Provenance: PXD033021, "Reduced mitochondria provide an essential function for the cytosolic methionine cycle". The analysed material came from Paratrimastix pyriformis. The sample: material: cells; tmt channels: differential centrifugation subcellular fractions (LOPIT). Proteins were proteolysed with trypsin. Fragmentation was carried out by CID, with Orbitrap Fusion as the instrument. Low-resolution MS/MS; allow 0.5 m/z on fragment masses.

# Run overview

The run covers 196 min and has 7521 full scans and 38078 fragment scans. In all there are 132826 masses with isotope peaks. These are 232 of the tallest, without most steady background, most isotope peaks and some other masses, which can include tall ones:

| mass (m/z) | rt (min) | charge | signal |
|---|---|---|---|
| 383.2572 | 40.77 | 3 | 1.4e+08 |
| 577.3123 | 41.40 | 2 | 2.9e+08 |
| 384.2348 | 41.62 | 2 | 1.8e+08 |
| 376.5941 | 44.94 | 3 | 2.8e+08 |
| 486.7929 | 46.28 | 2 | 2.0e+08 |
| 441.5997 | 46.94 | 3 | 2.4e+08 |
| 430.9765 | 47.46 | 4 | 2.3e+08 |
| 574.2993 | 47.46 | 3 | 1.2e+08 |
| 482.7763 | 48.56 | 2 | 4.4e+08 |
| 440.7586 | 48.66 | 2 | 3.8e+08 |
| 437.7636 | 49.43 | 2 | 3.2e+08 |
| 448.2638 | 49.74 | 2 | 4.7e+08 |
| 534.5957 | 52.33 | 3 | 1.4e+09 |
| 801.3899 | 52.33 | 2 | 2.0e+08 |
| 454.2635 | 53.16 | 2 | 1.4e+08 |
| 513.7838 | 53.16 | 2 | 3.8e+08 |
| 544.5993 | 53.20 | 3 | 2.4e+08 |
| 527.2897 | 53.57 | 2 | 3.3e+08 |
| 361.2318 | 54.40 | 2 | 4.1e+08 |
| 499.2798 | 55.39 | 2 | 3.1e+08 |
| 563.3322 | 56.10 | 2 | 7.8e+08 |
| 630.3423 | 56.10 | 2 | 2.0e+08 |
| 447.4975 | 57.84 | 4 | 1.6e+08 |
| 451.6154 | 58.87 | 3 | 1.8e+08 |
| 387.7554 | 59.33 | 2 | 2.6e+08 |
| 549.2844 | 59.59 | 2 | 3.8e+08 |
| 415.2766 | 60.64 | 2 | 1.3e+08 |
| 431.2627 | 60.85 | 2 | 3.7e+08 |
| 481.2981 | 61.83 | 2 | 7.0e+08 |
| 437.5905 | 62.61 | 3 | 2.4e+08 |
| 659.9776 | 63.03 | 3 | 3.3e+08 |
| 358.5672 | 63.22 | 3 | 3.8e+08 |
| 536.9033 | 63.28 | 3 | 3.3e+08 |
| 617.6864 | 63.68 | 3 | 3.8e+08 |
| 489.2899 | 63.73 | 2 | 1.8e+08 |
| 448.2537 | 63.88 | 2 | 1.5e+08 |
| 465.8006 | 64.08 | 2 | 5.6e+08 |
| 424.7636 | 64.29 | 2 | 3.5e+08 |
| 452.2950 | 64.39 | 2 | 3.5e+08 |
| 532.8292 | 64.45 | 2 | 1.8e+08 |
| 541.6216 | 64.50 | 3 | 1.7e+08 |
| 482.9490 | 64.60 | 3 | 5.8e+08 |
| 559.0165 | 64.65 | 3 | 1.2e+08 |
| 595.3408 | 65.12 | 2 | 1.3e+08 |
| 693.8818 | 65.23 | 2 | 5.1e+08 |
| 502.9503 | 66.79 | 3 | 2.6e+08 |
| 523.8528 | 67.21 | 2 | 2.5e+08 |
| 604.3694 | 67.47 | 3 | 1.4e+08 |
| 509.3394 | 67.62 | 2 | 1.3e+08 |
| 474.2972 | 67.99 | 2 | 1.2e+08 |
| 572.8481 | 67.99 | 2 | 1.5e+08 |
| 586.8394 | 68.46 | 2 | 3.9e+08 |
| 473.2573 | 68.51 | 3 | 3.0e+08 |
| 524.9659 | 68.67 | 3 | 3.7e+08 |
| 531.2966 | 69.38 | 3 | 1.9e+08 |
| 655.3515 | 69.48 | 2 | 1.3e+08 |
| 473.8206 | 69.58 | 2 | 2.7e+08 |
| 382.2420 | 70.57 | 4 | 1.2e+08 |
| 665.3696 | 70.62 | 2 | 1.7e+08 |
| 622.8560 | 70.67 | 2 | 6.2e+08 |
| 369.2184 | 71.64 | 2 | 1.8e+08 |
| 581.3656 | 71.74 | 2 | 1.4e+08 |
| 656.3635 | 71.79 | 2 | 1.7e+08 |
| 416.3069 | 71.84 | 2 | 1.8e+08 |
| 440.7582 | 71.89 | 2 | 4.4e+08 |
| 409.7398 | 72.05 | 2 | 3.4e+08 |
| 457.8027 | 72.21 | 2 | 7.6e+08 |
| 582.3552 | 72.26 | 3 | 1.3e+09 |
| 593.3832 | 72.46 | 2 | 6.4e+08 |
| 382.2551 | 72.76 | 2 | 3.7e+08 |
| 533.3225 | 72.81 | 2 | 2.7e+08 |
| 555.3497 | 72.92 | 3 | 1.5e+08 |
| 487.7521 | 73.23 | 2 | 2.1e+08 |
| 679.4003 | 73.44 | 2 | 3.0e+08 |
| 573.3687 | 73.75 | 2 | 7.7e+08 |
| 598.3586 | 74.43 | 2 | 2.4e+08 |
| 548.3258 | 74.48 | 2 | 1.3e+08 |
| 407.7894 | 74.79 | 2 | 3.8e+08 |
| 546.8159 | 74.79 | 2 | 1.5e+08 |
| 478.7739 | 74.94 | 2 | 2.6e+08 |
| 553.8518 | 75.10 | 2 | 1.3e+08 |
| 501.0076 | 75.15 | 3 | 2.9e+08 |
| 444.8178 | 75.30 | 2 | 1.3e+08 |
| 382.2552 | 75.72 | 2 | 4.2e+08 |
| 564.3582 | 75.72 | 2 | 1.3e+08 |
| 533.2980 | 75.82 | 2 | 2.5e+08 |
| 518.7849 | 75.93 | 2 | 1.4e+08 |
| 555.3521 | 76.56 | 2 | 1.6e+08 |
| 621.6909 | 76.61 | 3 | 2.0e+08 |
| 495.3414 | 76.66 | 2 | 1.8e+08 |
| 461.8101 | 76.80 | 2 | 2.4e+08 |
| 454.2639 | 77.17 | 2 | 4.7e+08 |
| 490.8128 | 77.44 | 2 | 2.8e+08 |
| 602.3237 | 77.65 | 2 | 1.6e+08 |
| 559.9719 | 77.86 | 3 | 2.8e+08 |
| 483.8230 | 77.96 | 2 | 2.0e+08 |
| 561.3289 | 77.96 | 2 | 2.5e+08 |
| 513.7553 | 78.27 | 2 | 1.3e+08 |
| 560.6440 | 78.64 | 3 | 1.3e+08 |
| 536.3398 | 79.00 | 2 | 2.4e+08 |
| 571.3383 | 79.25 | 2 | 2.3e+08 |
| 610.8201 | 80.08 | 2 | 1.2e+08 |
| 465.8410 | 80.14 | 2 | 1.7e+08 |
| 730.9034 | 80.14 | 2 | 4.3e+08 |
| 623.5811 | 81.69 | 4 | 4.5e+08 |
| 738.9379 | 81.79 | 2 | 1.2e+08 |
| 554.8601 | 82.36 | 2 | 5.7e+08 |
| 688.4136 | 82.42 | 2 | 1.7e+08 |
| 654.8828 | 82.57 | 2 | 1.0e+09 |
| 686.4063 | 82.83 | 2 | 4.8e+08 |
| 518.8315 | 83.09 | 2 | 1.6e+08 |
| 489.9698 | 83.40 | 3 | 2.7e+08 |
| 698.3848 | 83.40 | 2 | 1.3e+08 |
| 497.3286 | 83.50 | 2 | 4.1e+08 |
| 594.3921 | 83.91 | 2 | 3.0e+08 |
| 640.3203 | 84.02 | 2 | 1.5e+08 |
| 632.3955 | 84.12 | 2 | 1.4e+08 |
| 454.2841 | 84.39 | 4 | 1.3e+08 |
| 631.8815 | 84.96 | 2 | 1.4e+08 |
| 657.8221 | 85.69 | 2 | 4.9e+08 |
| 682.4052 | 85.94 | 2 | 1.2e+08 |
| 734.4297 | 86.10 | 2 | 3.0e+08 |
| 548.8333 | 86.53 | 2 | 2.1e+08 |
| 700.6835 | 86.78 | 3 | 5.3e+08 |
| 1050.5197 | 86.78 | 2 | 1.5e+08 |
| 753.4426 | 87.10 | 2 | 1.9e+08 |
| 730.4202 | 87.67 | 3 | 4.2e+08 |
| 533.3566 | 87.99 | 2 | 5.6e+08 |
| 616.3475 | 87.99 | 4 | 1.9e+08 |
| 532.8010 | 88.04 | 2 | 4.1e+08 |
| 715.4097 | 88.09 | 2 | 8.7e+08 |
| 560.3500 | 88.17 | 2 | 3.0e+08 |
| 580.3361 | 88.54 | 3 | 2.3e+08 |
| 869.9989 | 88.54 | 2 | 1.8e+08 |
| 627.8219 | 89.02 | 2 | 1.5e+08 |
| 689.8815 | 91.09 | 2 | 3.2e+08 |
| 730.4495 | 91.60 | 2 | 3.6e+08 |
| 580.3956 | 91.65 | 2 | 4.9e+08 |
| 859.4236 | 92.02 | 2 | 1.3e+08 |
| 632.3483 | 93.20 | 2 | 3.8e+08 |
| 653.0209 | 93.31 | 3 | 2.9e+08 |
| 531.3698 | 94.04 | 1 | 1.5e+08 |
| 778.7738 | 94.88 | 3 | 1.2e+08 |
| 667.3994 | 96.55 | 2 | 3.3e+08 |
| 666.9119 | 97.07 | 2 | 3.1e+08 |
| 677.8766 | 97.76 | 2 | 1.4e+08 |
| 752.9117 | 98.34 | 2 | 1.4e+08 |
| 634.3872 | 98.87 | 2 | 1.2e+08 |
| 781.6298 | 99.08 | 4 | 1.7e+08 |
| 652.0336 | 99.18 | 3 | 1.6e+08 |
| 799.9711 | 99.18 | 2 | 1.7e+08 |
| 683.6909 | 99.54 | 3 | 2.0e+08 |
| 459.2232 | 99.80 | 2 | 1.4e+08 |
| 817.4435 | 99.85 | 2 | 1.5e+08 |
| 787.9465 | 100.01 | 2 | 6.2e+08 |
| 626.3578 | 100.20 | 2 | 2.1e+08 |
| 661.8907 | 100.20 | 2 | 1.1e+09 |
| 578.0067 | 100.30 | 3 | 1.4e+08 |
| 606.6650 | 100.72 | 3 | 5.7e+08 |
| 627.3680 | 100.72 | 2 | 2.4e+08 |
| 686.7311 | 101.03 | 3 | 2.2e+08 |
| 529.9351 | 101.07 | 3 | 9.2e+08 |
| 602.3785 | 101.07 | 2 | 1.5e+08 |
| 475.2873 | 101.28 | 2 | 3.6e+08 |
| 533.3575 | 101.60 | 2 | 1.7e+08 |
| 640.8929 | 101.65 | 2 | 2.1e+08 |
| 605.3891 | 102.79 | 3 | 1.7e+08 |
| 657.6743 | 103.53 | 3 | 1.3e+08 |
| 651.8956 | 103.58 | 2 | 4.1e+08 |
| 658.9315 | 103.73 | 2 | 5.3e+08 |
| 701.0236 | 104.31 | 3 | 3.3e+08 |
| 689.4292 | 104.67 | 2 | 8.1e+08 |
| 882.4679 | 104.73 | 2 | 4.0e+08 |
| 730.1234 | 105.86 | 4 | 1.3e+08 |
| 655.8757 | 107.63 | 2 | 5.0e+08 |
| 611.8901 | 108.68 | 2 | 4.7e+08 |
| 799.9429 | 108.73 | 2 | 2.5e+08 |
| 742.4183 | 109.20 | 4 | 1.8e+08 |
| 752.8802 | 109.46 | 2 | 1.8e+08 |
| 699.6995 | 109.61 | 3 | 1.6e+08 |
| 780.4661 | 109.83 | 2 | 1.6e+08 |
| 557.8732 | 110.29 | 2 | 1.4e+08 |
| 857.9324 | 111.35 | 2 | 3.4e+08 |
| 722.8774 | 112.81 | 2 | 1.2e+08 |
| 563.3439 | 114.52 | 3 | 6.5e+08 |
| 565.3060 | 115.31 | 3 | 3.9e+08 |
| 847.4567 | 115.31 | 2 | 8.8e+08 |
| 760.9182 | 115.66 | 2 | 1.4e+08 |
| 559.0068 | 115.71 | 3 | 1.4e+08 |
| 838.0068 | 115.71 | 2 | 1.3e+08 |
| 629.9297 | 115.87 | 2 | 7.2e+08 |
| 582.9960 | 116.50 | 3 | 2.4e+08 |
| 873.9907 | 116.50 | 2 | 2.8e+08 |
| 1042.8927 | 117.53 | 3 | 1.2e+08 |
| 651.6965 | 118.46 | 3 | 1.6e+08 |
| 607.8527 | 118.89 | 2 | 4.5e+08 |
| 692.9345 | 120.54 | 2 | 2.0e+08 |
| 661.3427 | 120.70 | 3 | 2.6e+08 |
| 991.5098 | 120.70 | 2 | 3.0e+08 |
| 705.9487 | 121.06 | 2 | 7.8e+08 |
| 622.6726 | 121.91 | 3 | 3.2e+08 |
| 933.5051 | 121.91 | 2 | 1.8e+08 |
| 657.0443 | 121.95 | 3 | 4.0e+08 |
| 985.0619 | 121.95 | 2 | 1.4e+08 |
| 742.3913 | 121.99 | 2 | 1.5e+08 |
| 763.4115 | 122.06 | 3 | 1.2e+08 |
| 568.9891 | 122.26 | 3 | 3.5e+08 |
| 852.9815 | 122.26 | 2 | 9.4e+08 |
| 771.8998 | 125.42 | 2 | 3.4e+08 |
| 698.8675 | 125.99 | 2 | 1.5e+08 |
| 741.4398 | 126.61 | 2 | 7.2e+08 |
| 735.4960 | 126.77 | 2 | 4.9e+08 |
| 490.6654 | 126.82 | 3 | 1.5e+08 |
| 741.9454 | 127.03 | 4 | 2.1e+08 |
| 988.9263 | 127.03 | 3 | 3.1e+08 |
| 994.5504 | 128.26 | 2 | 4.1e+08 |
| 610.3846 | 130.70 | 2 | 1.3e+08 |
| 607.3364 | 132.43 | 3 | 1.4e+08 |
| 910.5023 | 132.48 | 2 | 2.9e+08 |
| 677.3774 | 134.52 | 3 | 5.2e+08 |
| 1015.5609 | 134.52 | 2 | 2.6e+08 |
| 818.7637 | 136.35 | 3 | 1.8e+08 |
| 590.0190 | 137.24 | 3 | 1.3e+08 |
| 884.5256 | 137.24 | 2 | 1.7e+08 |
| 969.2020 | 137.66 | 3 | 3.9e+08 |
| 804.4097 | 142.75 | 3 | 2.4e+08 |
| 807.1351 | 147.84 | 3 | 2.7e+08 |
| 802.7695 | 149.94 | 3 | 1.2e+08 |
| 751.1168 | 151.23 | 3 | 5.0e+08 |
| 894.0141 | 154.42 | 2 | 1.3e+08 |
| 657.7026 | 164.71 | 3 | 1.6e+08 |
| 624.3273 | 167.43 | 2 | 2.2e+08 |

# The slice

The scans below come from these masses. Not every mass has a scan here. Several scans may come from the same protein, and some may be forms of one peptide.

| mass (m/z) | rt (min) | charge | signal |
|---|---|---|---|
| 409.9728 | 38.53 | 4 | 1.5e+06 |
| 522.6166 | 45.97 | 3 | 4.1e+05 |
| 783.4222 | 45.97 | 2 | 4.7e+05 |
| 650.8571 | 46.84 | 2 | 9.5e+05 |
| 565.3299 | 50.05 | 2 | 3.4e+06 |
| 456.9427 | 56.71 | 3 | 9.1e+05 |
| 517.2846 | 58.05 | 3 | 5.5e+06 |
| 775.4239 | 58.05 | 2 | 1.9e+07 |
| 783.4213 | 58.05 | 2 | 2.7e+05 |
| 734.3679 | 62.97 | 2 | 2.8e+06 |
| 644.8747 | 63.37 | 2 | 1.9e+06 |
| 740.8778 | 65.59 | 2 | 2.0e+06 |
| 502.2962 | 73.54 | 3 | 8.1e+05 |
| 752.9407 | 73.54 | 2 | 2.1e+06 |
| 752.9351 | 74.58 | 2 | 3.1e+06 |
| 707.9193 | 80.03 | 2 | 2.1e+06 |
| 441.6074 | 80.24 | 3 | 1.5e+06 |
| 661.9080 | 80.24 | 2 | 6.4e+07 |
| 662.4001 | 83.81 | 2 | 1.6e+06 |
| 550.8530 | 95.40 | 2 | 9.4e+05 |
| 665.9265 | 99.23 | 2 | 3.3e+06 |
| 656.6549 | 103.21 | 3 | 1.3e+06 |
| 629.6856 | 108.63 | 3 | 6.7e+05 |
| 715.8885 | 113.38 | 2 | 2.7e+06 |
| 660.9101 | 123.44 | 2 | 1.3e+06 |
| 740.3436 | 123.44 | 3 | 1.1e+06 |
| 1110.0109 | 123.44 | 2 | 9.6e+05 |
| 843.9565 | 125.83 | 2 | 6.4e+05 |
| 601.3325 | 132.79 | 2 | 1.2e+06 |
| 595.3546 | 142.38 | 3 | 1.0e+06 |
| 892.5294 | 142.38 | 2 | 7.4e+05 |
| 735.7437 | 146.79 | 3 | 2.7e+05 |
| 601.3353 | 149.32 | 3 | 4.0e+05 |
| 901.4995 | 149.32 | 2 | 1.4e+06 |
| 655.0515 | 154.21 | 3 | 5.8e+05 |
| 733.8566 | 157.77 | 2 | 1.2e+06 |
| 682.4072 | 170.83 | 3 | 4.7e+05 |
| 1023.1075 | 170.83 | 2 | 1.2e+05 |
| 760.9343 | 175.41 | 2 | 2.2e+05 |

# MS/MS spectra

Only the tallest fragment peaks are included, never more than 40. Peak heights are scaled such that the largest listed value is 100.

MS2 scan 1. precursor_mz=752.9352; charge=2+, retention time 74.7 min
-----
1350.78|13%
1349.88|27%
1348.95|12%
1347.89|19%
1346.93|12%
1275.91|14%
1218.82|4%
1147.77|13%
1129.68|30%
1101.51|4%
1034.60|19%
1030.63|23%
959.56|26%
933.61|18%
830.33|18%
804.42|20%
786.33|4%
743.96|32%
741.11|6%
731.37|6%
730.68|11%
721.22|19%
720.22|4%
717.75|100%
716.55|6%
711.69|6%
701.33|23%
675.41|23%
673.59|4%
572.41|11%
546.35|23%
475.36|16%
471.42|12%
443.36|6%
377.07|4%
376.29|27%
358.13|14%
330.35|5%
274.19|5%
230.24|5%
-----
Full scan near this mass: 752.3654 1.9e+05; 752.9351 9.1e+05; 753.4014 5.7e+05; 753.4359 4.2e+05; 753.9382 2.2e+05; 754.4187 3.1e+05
Possible identities:
  [TMT6plex]-GALTEEEAVK[TMT6plex] | 99%
Identified fragments:
743.96: precursor-H2O++
1129.68: b9
376.29: y1
959.56: b7
675.41: y4
701.33: b5
546.35: y3
1030.63: b8
804.42: y5
1034.60: y7
830.33: b6
933.61: y6
475.36: y2
358.13: b2
1147.77: y8
471.42: b3
572.41: b4
443.36: a3
330.35: a2
786.33: y5-H2O
673.59: a5
1218.82: y9
1101.51: a9

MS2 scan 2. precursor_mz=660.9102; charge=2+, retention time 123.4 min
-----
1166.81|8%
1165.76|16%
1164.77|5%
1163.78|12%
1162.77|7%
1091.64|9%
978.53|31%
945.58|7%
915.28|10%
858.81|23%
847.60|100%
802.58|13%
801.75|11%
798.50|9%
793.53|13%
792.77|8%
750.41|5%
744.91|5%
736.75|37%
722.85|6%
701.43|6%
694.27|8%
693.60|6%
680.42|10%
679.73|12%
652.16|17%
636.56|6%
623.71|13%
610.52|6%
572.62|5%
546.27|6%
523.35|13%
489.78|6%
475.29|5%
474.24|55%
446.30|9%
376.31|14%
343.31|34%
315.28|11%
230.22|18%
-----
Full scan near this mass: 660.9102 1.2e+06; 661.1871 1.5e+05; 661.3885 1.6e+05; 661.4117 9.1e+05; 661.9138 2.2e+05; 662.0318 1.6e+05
Possible identities:
  [TMT6plex]-LMPNLFK[TMT6plex] | 99%
Identified fragments:
847.60: y5
474.24: b2
343.31: b1
978.53: y6
652.16: precursor-H2O++
376.31: y1
523.35: y2
315.28: a1
446.30: a2
798.50: b5
945.58: b6
636.56: y3
489.78: y6++
475.29: b2 isotope
750.41: y4

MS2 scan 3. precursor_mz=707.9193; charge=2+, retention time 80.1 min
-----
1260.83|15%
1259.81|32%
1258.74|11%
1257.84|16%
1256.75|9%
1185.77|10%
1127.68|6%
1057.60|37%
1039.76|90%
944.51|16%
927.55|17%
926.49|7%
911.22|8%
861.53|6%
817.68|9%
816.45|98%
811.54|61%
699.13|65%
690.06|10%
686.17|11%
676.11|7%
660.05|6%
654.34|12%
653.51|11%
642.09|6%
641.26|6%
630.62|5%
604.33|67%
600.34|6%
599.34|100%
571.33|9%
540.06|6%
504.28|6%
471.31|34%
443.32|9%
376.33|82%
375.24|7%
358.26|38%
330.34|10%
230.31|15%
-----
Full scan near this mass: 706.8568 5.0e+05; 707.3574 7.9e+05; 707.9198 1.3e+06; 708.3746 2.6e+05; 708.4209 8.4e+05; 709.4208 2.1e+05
Possible identities:
  [TMT6plex]-QIQPDLDK[TMT6plex] | 99%
Identified fragments:
599.34: b3
816.45: y5
1039.76: b7
376.33: y1
604.33: y3
699.13: precursor-H2O++
811.54: b5
358.26: b1
1057.60: y7
471.31: b2
927.55: y6-NH3
944.51: y6
330.34: a1
443.32: a2
571.33: a3
926.49: y6-H2O
600.34: b3 isotope

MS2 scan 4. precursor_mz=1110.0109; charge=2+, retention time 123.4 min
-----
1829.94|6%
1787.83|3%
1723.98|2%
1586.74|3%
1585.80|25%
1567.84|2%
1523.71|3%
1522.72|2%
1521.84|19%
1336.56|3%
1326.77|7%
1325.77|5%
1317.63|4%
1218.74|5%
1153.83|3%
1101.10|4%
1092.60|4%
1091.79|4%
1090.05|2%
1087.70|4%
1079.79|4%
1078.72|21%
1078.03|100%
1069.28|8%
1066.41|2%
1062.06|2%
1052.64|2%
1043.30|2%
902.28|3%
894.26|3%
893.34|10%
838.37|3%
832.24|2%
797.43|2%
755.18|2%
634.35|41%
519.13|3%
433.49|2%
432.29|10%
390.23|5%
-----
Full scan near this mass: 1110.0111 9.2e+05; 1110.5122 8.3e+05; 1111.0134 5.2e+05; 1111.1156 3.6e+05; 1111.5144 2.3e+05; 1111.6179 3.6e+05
Possible identities:
  [TMT6plex]-SDSDPTSWLVM[Oxidation]SYDQSR | 99%
Identified fragments:
634.35: b4
1585.80: y13
432.29: b2
1829.94: b14
390.23: y3
1218.74: b9
1101.10: precursor-H2O++
1317.63: b10
1586.74: y13 isotope
1787.83: y15
902.28: y7
1523.71: a12
1567.84: y13-H2O

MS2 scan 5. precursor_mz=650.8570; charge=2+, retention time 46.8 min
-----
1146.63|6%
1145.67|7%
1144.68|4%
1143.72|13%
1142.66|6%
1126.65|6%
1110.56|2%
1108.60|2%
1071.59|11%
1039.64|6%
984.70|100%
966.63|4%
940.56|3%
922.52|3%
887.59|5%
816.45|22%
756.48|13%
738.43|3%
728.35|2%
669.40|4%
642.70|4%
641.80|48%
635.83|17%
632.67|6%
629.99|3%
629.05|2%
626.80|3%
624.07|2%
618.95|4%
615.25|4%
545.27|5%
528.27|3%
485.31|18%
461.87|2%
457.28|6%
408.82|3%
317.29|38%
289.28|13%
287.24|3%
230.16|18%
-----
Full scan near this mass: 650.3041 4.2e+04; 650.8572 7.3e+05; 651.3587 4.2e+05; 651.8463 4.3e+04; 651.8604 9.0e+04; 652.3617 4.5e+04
Possible identities:
  [TMT6plex]-SPAPSSPSVSR | 99%
Identified fragments:
984.70: y10
641.80: precursor-H2O++
317.29: b1
816.45: y8
485.31: b3
756.48: b6
289.28: a1
1126.65: b10
457.28: a3
1039.64: b9
545.27: y5
887.59: y9
669.40: b5
966.63: y10-H2O
738.43: b6-H2O
940.56: b8
922.52: b8-H2O
528.27: y5-NH3
408.82: y8++
1108.60: b10-H2O

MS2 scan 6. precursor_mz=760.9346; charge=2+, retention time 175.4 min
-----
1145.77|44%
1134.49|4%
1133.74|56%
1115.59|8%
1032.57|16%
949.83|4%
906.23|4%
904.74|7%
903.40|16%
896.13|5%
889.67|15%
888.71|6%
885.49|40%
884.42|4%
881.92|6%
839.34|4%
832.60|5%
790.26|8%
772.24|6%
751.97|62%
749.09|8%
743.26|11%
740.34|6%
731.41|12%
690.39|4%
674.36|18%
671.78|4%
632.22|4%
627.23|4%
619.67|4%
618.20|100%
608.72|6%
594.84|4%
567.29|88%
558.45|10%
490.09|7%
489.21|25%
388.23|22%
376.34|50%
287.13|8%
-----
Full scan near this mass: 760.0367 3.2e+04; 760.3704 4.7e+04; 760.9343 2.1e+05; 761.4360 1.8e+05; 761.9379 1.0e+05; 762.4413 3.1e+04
Possible identities:
  [Acetyl]-MITPFGTIEIK[TMT6plex] | 99%
Identified fragments:
618.20: y3 or y9++
567.29: y8++
751.97: precursor-H2O++
1133.74: y8
376.34: y1
1145.77: b10
885.49: b8-H2O
489.21: y2
388.23: b3
674.36: y10++
1032.57: b9
903.40: b8
889.67: y6
731.41: y4
558.45: y8-H2O++
1115.59: y8-H2O
287.13: b2
790.26: b7
490.09: y2 isotope
772.24: b7-H2O
832.60: y5
632.22: b5

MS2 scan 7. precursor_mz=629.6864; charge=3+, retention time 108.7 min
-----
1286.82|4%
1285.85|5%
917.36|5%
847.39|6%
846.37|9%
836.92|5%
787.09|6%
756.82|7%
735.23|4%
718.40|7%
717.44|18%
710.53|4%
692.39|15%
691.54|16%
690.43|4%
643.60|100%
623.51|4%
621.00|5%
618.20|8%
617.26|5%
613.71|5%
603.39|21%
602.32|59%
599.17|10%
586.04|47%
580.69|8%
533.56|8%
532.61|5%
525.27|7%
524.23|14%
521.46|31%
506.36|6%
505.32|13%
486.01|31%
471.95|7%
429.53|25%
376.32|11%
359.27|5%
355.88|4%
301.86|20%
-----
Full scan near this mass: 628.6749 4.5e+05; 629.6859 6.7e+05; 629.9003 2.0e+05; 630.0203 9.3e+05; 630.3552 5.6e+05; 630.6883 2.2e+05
Possible identities:
  [TMT6plex]-IHVMFLAEDPEK[TMT6plex] | 99%
Identified fragments:
643.60: b9++
602.32: y3
586.04: b8++
486.01: b6++
521.46: b7++
429.53: b5++
603.39: y3 isotope
301.86: y3++
717.44: y4
505.32: y2
376.32: y1
846.37: y5
718.40: y4 isotope
847.39: y5 isotope
917.36: y6
355.88: b4++
710.53: b4

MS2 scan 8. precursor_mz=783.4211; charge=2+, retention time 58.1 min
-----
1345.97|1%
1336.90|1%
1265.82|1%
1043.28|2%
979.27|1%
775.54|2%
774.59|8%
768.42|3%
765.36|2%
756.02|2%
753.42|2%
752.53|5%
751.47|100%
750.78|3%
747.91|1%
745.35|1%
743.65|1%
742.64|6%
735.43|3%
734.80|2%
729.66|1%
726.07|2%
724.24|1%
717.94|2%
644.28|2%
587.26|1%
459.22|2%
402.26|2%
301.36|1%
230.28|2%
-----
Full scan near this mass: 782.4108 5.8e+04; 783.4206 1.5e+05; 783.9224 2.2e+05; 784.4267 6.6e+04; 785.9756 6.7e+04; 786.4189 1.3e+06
Possible identities:
  [TMT6plex]-ATGQGGVNEM[Oxidation]K[TMT6plex] | 90%
Identified fragments:
774.59: precursor-H2O++
459.22: b3
644.28: b5
587.26: b4

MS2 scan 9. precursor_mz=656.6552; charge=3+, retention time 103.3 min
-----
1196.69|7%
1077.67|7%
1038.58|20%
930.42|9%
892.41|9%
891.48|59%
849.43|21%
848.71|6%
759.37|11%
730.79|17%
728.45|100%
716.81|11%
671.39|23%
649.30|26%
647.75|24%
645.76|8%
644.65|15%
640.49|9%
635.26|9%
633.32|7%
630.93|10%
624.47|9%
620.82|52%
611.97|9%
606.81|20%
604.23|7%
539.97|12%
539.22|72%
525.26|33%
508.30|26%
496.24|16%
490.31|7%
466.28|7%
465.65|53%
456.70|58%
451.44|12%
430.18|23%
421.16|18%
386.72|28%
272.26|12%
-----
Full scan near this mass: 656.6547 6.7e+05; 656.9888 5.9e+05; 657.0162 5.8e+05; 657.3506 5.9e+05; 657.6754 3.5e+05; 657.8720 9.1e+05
Possible identities:
  [TMT6plex]-EHFESAFYGYGYLR | 99%
Identified fragments:
728.45: y6
539.22: b7++
891.48: y7
465.65: b6++
620.82: b8++
386.72: b4++
508.30: y4
649.30: b9++
671.39: y5
430.18: b5++
1038.58: y8
730.79: b10++
496.24: b2
451.44: y3
759.37: b11++
640.49: b9-H2O++
930.42: b6
892.41: y7 isotope
611.97: b8-H2O++
1196.69: y10
490.31: y4-H2O
1077.67: b7

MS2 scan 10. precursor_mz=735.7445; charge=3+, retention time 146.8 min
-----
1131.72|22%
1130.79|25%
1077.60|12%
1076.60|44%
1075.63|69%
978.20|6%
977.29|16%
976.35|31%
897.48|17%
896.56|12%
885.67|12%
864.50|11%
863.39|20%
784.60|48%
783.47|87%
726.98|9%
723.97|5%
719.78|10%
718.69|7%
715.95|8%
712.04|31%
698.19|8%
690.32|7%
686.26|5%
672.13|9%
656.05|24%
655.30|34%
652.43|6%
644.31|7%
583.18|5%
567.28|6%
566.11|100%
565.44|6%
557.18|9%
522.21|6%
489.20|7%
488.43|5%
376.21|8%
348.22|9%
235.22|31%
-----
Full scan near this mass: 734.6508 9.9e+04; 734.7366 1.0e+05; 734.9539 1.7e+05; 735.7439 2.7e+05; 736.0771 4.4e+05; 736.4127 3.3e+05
Possible identities:
  [TMT6plex]-EEMDELVPHLPLITALR | 90%
Identified fragments:
566.11: y10++
783.47: y7
1075.63: b7
784.60: y7 isotope
1076.60: b7 isotope
655.30: b9++
712.04: b10++
976.35: b6
1130.79: y10
1131.72: y10 isotope
863.39: b5
977.29: b6 isotope
896.56: y8
864.50: b5 isotope
672.13: y12++
557.18: y10-H2O++ or y10-NH3++
488.43: b2
686.26: y6

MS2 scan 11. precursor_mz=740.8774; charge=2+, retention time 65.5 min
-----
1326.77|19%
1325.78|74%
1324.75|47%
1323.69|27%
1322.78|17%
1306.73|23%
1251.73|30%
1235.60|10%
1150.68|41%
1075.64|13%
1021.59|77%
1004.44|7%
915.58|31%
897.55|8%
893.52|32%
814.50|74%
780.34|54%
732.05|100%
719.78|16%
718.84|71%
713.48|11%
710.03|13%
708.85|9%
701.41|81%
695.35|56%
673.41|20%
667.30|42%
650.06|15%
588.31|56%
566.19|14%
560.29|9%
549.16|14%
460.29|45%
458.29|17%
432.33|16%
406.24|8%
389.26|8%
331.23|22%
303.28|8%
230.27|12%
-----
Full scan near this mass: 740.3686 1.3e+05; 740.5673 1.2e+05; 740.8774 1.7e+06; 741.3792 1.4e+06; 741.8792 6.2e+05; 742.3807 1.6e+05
Possible identities:
  [TMT6plex]-TEQIITC[Carbamidomethyl]C[Carbamidomethyl]AR | 99%
Identified fragments:
732.05: precursor-H2O++
701.41: b4
1021.59: y8
814.50: b5
588.31: b3
780.34: y6
460.29: b2
667.30: y5
1150.68: y9
893.52: y7
915.58: b6
1306.73: b9
331.23: b1
673.41: a4
432.33: a2
549.16: y4-NH3
566.19: y4
1075.64: b7
1235.60: b8
560.29: a3
303.28: a1
389.26: y3-NH3
897.55: b6-H2O
406.24: y3
1004.44: y8-NH3

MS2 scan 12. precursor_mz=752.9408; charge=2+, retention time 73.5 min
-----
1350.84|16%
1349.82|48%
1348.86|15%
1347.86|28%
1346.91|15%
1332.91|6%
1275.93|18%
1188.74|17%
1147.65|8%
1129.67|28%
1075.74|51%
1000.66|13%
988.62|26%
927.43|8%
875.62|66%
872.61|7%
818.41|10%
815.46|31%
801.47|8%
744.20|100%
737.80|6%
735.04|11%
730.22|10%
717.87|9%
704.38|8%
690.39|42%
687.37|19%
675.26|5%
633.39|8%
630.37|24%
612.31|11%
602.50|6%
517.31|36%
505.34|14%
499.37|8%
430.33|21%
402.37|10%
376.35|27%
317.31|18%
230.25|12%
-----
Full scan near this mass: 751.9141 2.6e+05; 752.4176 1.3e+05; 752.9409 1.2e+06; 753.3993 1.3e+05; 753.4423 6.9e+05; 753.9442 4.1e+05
Possible identities:
  [TMT6plex]-SLSLGQGQEK[TMT6plex] | 99%
Identified fragments:
744.20: precursor-H2O++
875.62: y6
1075.74: y8
690.39: y4
517.31: b3
815.46: b6
1129.67: b9
376.35: y1
988.62: y7
630.37: b4
430.33: b2
687.37: b5
317.31: b1
1188.74: y9
505.34: y2
1000.66: b8
612.31: b4-H2O
818.41: y5
402.37: a2
633.39: y3
499.37: b3-H2O
801.47: y5-NH3
872.61: b7
602.50: a4

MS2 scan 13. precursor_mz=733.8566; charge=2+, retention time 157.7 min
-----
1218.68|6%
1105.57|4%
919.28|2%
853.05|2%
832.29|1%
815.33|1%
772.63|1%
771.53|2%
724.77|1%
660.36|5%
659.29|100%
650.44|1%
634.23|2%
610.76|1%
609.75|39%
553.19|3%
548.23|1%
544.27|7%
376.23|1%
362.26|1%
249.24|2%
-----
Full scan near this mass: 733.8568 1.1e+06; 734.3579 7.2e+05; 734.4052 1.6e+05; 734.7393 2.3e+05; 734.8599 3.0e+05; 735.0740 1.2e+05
Possible identities:
  [TMT6plex]-SDSDPTSWLVM | 90%
Identified fragments:
1218.68: b9
1105.57: b8
634.23: b4
919.28: b7
249.24: y2
362.26: y3
832.29: b6
548.23: y4

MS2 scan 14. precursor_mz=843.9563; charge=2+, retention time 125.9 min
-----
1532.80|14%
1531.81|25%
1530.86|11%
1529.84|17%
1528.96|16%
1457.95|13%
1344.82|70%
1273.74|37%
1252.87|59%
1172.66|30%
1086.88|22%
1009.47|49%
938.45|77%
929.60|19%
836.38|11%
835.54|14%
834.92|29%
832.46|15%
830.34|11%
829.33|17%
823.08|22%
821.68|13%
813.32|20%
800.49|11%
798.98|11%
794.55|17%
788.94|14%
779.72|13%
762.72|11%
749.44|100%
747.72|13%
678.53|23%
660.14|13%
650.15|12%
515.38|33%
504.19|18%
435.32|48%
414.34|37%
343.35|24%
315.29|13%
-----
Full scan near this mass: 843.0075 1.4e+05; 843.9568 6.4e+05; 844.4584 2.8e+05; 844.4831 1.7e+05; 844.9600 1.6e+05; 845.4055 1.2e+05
Possible identities:
  [TMT6plex]-LATYAPYQDFLR | 99%
Identified fragments:
749.44: b5
938.45: y7
1344.82: y11
1252.87: b9
1009.47: y8
435.32: y3
1273.74: y10
414.34: b2
515.38: b3
1172.66: y9
834.92: precursor-H2O++
343.35: b1
678.53: b4 or y5
315.29: a1

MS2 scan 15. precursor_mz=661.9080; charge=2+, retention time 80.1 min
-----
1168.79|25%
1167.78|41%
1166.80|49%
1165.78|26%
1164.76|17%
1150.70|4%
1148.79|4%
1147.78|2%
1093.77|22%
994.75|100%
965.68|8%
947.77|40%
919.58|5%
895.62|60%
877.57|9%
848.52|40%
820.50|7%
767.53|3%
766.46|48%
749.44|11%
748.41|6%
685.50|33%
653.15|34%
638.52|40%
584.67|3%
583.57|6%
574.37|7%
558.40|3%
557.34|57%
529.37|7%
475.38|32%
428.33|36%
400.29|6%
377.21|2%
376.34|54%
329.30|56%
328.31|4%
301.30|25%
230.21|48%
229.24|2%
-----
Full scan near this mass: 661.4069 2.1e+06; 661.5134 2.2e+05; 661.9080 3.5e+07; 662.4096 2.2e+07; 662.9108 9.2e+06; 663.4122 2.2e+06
Possible identities:
  [TMT6plex]-VVEQYVK[TMT6plex] | 99%
Identified fragments:
994.75: y6
895.62: y5
557.34: b3
329.30: b1
376.34: y1
766.46: y4
638.52: y3
848.52: b5
428.33: b2
653.15: precursor-H2O++
685.50: b4
475.38: y2
301.30: a1
749.44: y4-NH3
877.57: y5-H2O
529.37: a3
820.50: a5
400.29: a2
919.58: a6
767.53: y4 isotope
558.40: b3 isotope
377.21: y1 isotope

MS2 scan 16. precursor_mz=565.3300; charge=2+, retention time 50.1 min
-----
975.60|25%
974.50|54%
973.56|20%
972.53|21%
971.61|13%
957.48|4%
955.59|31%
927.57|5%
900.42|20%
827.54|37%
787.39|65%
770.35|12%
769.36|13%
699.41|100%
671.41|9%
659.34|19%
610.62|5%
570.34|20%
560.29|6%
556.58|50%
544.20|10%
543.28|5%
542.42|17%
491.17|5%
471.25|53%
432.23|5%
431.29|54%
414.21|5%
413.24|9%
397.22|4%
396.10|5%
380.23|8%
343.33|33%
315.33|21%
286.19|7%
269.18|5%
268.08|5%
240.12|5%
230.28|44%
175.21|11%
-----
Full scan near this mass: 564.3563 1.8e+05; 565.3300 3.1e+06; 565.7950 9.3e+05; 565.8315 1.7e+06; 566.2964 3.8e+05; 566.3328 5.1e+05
Possible identities:
  [TMT6plex]-IQVEQQR | 99%
Identified fragments:
699.41: b4
787.39: y6
431.29: y3
471.25: b2
556.58: precursor-H2O++
827.54: b5
343.33: b1
955.59: b6
315.33: a1
570.34: b3
659.34: y5
542.42: a3
769.36: y6-H2O
175.21: y1
413.24: y3-H2O
671.41: a4
286.19: y2-NH3
560.29: y4
432.23: y3 isotope
927.57: a6

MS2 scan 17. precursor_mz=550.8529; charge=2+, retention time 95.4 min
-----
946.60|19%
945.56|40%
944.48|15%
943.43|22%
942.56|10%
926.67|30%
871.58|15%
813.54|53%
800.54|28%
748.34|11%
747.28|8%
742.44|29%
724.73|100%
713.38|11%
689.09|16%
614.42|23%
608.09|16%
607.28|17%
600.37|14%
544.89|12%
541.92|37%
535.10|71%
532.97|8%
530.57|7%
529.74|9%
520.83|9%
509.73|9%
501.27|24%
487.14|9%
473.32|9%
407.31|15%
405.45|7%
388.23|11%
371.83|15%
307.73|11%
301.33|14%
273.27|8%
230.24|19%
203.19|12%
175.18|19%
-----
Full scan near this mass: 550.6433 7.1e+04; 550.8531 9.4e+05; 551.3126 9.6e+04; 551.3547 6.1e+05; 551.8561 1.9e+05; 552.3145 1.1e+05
Possible identities:
  [TMT6plex]-ASLLQAIR | 99%
Identified fragments:
813.54: b6
541.92: precursor-H2O++
926.67: b7
742.44: b5
800.54: y7
501.27: b3
614.42: b4
175.18: y1
301.33: b1
600.37: y5
388.23: b2
713.38: y6
473.32: a3
273.27: a1

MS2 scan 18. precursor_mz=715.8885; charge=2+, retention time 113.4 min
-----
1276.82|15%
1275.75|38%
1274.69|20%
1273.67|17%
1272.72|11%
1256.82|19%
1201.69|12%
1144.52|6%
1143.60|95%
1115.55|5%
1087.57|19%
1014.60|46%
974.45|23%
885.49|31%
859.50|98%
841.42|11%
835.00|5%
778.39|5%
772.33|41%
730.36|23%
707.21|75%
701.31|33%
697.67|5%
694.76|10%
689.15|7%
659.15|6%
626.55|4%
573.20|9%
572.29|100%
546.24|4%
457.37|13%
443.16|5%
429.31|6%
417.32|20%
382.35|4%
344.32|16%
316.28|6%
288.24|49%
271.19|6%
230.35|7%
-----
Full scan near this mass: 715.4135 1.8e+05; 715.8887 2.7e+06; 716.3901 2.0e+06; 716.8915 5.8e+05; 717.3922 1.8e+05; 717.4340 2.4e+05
Possible identities:
  [TMT6plex]-NLDEALEELR | 99%
Identified fragments:
572.29: b3
859.50: y7
1143.60: b8
707.21: precursor-H2O++
288.24: y2
1014.60: b7
772.33: b5
701.31: b4
885.49: b6
730.36: y6
974.45: y8
417.32: y3
1256.82: b9
1087.57: y9
344.32: b1
457.37: b2
841.42: y7-H2O
573.20: b3 isotope
271.19: y2-NH3
429.31: a2
1144.52: b8 isotope
316.28: a1
1115.55: a8
546.24: y4

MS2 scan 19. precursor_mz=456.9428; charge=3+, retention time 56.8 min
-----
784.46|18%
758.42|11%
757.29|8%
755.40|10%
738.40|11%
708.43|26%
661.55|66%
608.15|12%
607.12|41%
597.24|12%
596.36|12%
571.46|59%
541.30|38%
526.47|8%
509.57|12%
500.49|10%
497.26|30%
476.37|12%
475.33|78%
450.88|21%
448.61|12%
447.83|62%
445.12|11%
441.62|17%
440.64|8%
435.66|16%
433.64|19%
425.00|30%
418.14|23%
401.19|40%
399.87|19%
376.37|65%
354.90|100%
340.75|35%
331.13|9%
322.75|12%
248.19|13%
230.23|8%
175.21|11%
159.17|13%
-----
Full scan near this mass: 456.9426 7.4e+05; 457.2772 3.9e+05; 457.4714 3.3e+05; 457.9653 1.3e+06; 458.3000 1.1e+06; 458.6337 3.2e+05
Possible identities:
  [TMT6plex]-QAAAHWVK[TMT6plex] | 80%
Identified fragments:
354.90: b5++
475.33: y2
661.55: y3
376.37: y1
447.83: b6++
571.46: b4
497.26: b7++
708.43: b5
399.87: y4++
435.66: y5++
159.17: immonium W
476.37: y2 isotope
500.49: b3

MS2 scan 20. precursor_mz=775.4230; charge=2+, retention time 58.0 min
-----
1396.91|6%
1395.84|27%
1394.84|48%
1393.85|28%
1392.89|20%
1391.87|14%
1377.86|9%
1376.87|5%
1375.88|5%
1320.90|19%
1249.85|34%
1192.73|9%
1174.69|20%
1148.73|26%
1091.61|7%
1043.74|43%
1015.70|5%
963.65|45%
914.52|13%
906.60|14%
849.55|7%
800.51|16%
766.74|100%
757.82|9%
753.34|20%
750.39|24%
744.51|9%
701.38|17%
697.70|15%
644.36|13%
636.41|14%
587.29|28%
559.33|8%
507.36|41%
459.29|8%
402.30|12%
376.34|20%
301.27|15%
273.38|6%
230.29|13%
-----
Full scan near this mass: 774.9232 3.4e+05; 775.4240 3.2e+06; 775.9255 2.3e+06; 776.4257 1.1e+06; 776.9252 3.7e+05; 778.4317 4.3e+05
Against scan 8, the neutral mass is about 16.00 Da lighter. Shared peaks include that scan's b3, b4 and b5.
Possible identities:
  [TMT6plex]-ATGQGGVNEMK[TMT6plex] | 99%
Identified fragments:
766.74: precursor-H2O++
963.65: y7
1043.74: b9
507.36: y2
1249.85: y10
587.29: b4
1148.73: y9
750.39: y4
376.34: y1
1174.69: b10
701.38: b6
800.51: b7
301.27: b1
906.60: y6
636.41: y3
914.52: b8
644.36: b5
402.30: b2
559.33: a4
459.29: b3
849.55: y5
1091.61: y8
273.38: a1
1015.70: a9

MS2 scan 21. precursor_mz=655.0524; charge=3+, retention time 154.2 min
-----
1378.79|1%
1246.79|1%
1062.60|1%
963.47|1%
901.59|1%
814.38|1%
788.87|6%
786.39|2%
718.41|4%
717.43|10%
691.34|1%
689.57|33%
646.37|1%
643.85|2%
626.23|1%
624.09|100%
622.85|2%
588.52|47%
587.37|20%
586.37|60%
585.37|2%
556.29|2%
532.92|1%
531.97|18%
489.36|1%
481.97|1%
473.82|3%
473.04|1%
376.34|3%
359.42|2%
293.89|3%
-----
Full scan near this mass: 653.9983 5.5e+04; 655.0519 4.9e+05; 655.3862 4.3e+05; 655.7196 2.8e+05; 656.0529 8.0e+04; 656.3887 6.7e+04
Possible identities:
  [TMT6plex]-ADTTLTMVLAMPLK[TMT6plex] | 99%
Identified fragments:
624.09: b10++
586.37: y3
588.52: b9++
689.57: b11++
587.37: y3 isotope
531.97: b8++
717.43: y4
718.41: y4 isotope
376.34: y1
293.89: y3++
1062.60: b8
1246.79: b10
963.47: b7

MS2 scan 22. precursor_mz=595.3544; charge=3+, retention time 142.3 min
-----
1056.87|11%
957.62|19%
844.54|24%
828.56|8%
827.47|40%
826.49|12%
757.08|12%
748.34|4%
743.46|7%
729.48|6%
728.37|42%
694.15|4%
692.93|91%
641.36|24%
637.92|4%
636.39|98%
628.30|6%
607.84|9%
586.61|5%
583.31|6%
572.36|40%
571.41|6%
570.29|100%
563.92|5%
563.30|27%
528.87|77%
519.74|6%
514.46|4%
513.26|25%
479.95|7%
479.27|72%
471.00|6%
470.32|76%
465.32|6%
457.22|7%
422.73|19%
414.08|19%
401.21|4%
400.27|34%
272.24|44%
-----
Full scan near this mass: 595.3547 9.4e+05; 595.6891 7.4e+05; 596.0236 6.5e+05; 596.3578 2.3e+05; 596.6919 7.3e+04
Possible identities:
  [TMT6plex]-VSLVDTIVSAGLQPR | 99%
Identified fragments:
570.29: y5
636.39: b11++
692.93: b12++
528.87: b8++
479.27: b7++
272.24: y2
728.37: y7 or y14++
572.36: b9++
827.47: y8
400.27: y3
563.30: b9-H2O++
513.26: y4
641.36: y6
844.54: b6
957.62: b7
414.08: y8++
422.73: b6++
757.08: b13++
826.49: b6-H2O
607.84: b10++
828.56: y8 isotope
743.46: b5
519.74: b8-H2O++
571.41: y5 isotope
514.46: y4 isotope
401.21: y3 isotope

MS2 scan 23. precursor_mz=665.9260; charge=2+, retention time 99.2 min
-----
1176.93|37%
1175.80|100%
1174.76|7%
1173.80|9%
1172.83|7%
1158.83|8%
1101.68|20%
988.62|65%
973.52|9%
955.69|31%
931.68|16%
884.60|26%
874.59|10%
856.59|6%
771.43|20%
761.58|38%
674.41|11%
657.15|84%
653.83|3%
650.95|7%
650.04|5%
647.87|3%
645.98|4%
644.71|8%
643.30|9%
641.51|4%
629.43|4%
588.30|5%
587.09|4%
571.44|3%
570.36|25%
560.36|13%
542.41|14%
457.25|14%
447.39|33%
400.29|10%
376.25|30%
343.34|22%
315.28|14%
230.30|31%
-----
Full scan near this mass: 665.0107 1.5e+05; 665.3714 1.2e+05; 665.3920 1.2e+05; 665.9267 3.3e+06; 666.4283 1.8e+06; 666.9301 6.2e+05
Possible identities:
  [TMT6plex]-LGGLSNLAK[TMT6plex] | 99%
Identified fragments:
657.15: precursor-H2O++
988.62: y8
761.58: y5
447.39: y2
955.69: b8
376.25: y1
884.60: b7
570.36: b4
343.34: b1
771.43: b6
931.68: y7
315.28: a1
457.25: b3
542.41: y3-H2O or a4
560.36: y3
674.41: y4
400.29: b2
874.59: y6
629.43: a5
571.44: b4 isotope

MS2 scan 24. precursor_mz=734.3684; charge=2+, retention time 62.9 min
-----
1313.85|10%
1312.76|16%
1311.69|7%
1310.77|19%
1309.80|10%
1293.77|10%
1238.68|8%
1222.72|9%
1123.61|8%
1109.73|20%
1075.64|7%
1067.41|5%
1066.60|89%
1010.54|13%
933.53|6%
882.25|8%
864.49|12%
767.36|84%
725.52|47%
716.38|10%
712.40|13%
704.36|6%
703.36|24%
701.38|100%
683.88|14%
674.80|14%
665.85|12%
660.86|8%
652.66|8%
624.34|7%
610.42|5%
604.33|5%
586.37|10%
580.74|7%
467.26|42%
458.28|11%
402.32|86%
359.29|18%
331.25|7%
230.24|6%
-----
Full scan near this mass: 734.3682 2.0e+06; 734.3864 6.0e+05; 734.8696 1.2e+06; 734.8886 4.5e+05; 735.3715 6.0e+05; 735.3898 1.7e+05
Possible identities:
  [TMT6plex]-EVQDYSDGVAR | 99%
Identified fragments:
701.38: b4
1066.60: b7
402.32: y4
767.36: y7
725.52: precursor-H2O++
1109.73: y10
359.29: b1
1010.54: y9
864.49: b5
458.28: b2
586.37: b3
1293.77: b10
1222.72: b9
1123.61: b8
331.25: a1
933.53: b6-H2O
1067.41: b7 isotope
604.33: y6

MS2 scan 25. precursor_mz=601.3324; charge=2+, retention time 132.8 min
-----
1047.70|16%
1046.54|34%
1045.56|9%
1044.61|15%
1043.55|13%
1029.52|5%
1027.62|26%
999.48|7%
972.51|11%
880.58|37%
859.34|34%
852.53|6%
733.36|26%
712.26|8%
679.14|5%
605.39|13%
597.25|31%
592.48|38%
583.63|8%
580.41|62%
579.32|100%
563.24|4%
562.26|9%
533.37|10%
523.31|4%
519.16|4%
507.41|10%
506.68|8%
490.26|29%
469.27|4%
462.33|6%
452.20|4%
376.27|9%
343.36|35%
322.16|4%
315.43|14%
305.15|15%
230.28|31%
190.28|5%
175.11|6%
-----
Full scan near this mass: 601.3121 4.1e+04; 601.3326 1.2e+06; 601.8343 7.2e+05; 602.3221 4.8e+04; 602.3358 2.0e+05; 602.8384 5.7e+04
Possible identities:
  [TMT6plex]-LFDQFFR | 99%
Identified fragments:
592.48: precursor-H2O++
880.58: b5
343.36: b1
859.34: y6
597.25: y4
490.26: b2
733.36: b4
1027.62: b6
305.15: y2-NH3
605.39: b3
712.26: y5
999.48: a6
462.33: a2
175.11: y1
852.53: a5
469.27: y3
452.20: y3-NH3
322.16: y2

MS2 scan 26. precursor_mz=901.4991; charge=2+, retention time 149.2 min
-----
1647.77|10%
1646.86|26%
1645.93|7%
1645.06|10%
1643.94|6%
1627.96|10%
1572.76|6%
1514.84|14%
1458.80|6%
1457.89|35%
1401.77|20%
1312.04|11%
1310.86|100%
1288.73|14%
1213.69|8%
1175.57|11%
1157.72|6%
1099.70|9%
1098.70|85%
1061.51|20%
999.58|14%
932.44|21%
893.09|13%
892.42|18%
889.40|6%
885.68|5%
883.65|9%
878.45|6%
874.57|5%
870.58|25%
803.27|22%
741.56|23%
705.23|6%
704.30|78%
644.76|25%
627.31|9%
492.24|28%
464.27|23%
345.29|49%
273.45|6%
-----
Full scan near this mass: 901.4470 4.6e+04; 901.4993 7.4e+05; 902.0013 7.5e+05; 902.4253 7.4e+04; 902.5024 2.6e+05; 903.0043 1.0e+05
Possible identities:
  [TMT6plex]-DFPDVEENLLLLR | 99%
Identified fragments:
1310.86: y11
1098.70: y9
704.30: b4
345.29: b1
1457.89: y12
492.24: b2
870.58: y7
464.27: a2
741.56: y6
803.27: b5
932.44: b6
1401.77: b10
1061.51: b7
892.42: precursor-H2O++
999.58: y8
1288.73: b9
1514.84: b11
1175.57: b8
1312.04: y11 isotope
1627.96: b12
1099.70: y9 isotope
627.31: y5
1213.69: y10
705.23: b4 isotope
1458.80: y12 isotope
1157.72: b8-H2O

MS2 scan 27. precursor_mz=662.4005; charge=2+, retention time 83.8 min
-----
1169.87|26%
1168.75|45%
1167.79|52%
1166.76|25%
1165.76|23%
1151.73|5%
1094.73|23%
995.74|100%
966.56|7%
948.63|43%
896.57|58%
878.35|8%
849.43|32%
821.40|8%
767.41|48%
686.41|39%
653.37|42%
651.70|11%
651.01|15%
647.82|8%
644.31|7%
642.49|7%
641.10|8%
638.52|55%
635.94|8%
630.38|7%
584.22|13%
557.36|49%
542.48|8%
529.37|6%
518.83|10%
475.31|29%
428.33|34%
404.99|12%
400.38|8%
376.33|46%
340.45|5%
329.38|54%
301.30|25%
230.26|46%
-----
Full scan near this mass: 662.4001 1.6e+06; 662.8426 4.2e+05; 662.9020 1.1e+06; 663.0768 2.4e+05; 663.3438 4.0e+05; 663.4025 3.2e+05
Compared with scan 15, the neutral mass is about 0.98 Da heavier. Shared peaks include that scan's b1, b2, b3, y1, y2 and y3.
Possible identities:
  [TMT6plex]-VVEQ[Deamidated]YVK[TMT6plex] | 99%
Identified fragments:
995.74: y6
896.57: y5
638.52: y3
329.38: b1
557.36: b3
767.41: y4
376.33: y1
948.63: b6
653.37: precursor-H2O++
686.41: b4
428.33: b2
849.43: b5
475.31: y2
301.30: a1
400.38: a2
821.40: a5
529.37: a3

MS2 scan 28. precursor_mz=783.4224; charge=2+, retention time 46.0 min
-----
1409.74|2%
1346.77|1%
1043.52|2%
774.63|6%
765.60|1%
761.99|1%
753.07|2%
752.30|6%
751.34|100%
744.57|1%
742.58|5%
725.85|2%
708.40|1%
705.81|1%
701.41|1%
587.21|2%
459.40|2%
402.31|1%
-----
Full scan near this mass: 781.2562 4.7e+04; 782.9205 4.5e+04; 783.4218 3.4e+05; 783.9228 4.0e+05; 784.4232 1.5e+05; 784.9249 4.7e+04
Against scan 20, this peptide measures about 16.00 Da heavier. The peaks in common include that scan's b2, b6 and b9.
Possible identities:
  [TMT6plex]-ATGQGGVNEM[Oxidation]K[TMT6plex] | 90%
Identified fragments:
774.63: precursor-H2O++
1043.52: b9
402.31: b2
701.41: b6

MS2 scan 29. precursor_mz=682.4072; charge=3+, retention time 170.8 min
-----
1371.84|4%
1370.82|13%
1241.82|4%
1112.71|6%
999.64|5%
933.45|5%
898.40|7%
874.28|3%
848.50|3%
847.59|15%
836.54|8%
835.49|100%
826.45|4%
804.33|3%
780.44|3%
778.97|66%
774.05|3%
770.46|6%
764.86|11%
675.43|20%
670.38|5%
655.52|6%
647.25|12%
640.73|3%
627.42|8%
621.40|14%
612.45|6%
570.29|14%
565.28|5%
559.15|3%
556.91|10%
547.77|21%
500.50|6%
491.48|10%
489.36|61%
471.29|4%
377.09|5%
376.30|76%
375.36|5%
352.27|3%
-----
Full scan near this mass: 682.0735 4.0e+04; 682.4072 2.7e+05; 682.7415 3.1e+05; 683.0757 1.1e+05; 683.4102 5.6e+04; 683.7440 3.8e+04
Possible identities:
  [TMT6plex]-LQVISQTLEEWIK[TMT6plex] | 99%
Identified fragments:
835.49: b12++
376.30: y1
778.97: b11++
489.36: y2
547.77: b8-H2O++
675.43: y3
570.29: b3
621.40: b9++
1370.82: b10
491.48: b7-H2O++
556.91: b8++
612.45: b9-H2O++
1112.71: b8
500.50: b7++
770.46: b5
655.52: a4
933.45: y5
999.64: b7
565.28: y7-H2O++
1371.84: b10 isotope
1241.82: b9
826.45: b12-H2O++
471.29: b2

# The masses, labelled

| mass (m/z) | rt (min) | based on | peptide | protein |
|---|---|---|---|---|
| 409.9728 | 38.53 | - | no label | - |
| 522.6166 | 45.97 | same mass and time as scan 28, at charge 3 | [TMT6plex]-ATGQGGVNEM[Oxidation]K[TMT6plex] | Actin binding protein (A0ABQ8U8B9) |
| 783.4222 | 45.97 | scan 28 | [TMT6plex]-ATGQGGVNEM[Oxidation]K[TMT6plex] | Actin binding protein (A0ABQ8U8B9) |
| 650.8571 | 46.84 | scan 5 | [TMT6plex]-SPAPSSPSVSR | Actin binding protein (A0ABQ8U8B9) |
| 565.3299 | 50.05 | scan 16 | [TMT6plex]-IQVEQQR | Coiled-coil domain-containing protein 22 homolog (A0ABQ8UIC3) |
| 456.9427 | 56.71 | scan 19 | [TMT6plex]-QAAAHWVK[TMT6plex] (uncertain) | Dynein heavy chain 1 (A0ABQ8UXC6), if the peptide is right |
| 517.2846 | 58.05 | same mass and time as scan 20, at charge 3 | [TMT6plex]-ATGQGGVNEMK[TMT6plex] | Actin binding protein (A0ABQ8U8B9) |
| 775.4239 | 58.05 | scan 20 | [TMT6plex]-ATGQGGVNEMK[TMT6plex] | Actin binding protein (A0ABQ8U8B9) |
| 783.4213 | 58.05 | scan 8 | [TMT6plex]-ATGQGGVNEM[Oxidation]K[TMT6plex] | Actin binding protein (A0ABQ8U8B9) |
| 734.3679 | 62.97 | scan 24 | [TMT6plex]-EVQDYSDGVAR | Dynein heavy chain 1 (A0ABQ8UXC6) |
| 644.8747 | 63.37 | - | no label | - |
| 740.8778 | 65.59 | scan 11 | [TMT6plex]-TEQIITC[Carbamidomethyl]C[Carbamidomethyl]AR | Coiled-coil domain-containing protein 22 homolog (A0ABQ8UIC3) |
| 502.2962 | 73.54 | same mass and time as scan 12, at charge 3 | [TMT6plex]-SLSLGQGQEK[TMT6plex] | Dynein heavy chain 1 (A0ABQ8UXC6) |
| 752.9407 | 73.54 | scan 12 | [TMT6plex]-SLSLGQGQEK[TMT6plex] | Dynein heavy chain 1 (A0ABQ8UXC6) |
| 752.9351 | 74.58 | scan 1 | [TMT6plex]-GALTEEEAVK[TMT6plex] | Dynein heavy chain 1 (A0ABQ8UXC6) |
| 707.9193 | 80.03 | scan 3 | [TMT6plex]-QIQPDLDK[TMT6plex] | Dynein heavy chain 1 (A0ABQ8UXC6) |
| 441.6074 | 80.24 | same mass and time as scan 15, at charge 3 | [TMT6plex]-VVEQYVK[TMT6plex] | Actin binding protein (A0ABQ8U8B9) |
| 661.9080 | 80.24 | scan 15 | [TMT6plex]-VVEQYVK[TMT6plex] | Actin binding protein (A0ABQ8U8B9) |
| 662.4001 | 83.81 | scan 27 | [TMT6plex]-VVEQ[Deamidated]YVK[TMT6plex] | Actin binding protein (A0ABQ8U8B9) |
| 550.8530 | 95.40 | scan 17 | [TMT6plex]-ASLLQAIR | Dynein heavy chain 1 (A0ABQ8UXC6) |
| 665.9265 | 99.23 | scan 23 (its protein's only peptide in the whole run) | [TMT6plex]-LGGLSNLAK[TMT6plex] | Uncharacterized protein (A0ABQ8U6S0) (rests on one peptide) |
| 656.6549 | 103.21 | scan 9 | [TMT6plex]-EHFESAFYGYGYLR | Actin binding protein (A0ABQ8U8B9) |
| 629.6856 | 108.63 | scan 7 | [TMT6plex]-IHVMFLAEDPEK[TMT6plex] | Dynein heavy chain 1 (A0ABQ8UXC6) |
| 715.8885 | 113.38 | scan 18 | [TMT6plex]-NLDEALEELR | Dynein heavy chain 1 (A0ABQ8UXC6) |
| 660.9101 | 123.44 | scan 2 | [TMT6plex]-LMPNLFK[TMT6plex] | Dynein heavy chain 1 (A0ABQ8UXC6) |
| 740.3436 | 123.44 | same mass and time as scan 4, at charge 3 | [TMT6plex]-SDSDPTSWLVM[Oxidation]SYDQSR | Actin binding protein (A0ABQ8U8B9) |
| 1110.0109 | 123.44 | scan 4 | [TMT6plex]-SDSDPTSWLVM[Oxidation]SYDQSR | Actin binding protein (A0ABQ8U8B9) |
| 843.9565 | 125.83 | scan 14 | [TMT6plex]-LATYAPYQDFLR | Dynein heavy chain 1 (A0ABQ8UXC6) |
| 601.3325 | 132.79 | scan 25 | [TMT6plex]-LFDQFFR | Dynein heavy chain 1 (A0ABQ8UXC6) |
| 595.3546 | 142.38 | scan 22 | [TMT6plex]-VSLVDTIVSAGLQPR | Dynein heavy chain 1 (A0ABQ8UXC6) |
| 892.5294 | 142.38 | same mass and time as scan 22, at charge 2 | [TMT6plex]-VSLVDTIVSAGLQPR | Dynein heavy chain 1 (A0ABQ8UXC6) |
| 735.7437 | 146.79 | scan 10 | [TMT6plex]-EEMDELVPHLPLITALR | Dynein heavy chain 1 (A0ABQ8UXC6) |
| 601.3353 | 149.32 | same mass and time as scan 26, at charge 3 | [TMT6plex]-DFPDVEENLLLLR | Dynein heavy chain 1 (A0ABQ8UXC6) |
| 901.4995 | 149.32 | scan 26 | [TMT6plex]-DFPDVEENLLLLR | Dynein heavy chain 1 (A0ABQ8UXC6) |
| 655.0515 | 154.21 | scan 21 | [TMT6plex]-ADTTLTMVLAMPLK[TMT6plex] | Dynein heavy chain 1 (A0ABQ8UXC6) |
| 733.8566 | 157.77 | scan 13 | [TMT6plex]-SDSDPTSWLVM | Actin binding protein (A0ABQ8U8B9) |
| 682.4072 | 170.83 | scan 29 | [TMT6plex]-LQVISQTLEEWIK[TMT6plex] | Dynein heavy chain 1 (A0ABQ8UXC6) |
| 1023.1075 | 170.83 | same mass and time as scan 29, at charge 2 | [TMT6plex]-LQVISQTLEEWIK[TMT6plex] | Dynein heavy chain 1 (A0ABQ8UXC6) |
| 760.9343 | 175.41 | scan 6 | [Acetyl]-MITPFGTIEIK[TMT6plex] | Actin binding protein (A0ABQ8U8B9) |

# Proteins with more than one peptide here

- Scans 1, 2, 3, 7, 10, 12, 14, 17, 18, 21, 22, 24, 25, 26 and 29: 15 peptides of Dynein heavy chain 1 (PAPYR_1981, A0ABQ8UXC6). These scans cover residues 273-284, 691-697, 782-793, 914-921, 1121-1137, 1161-1174, 1270-1282, 1508-1515, 1892-1904, 1971-1985, 2282-2288, 2676-2685, 3056-3066, 3888-3897 and 4165-4174 of its 4447 residues. Scan 19 may belong here too.
- Scans 4, 5, 6, 8, 9, 13, 15, 20, 27 and 28: 7 peptides of Actin binding protein (PAPYR_10646, A0ABQ8U8B9). These scans cover residues 1-11, 25-41, 49-73, 110-116 and 161-171 of its 266 residues.
- Scans 11 and 16: 2 peptides of Coiled-coil domain-containing protein 22 homolog (PAPYR_5025, A0ABQ8UIC3). These scans cover residues 31-40 and 544-550 of its 583 residues.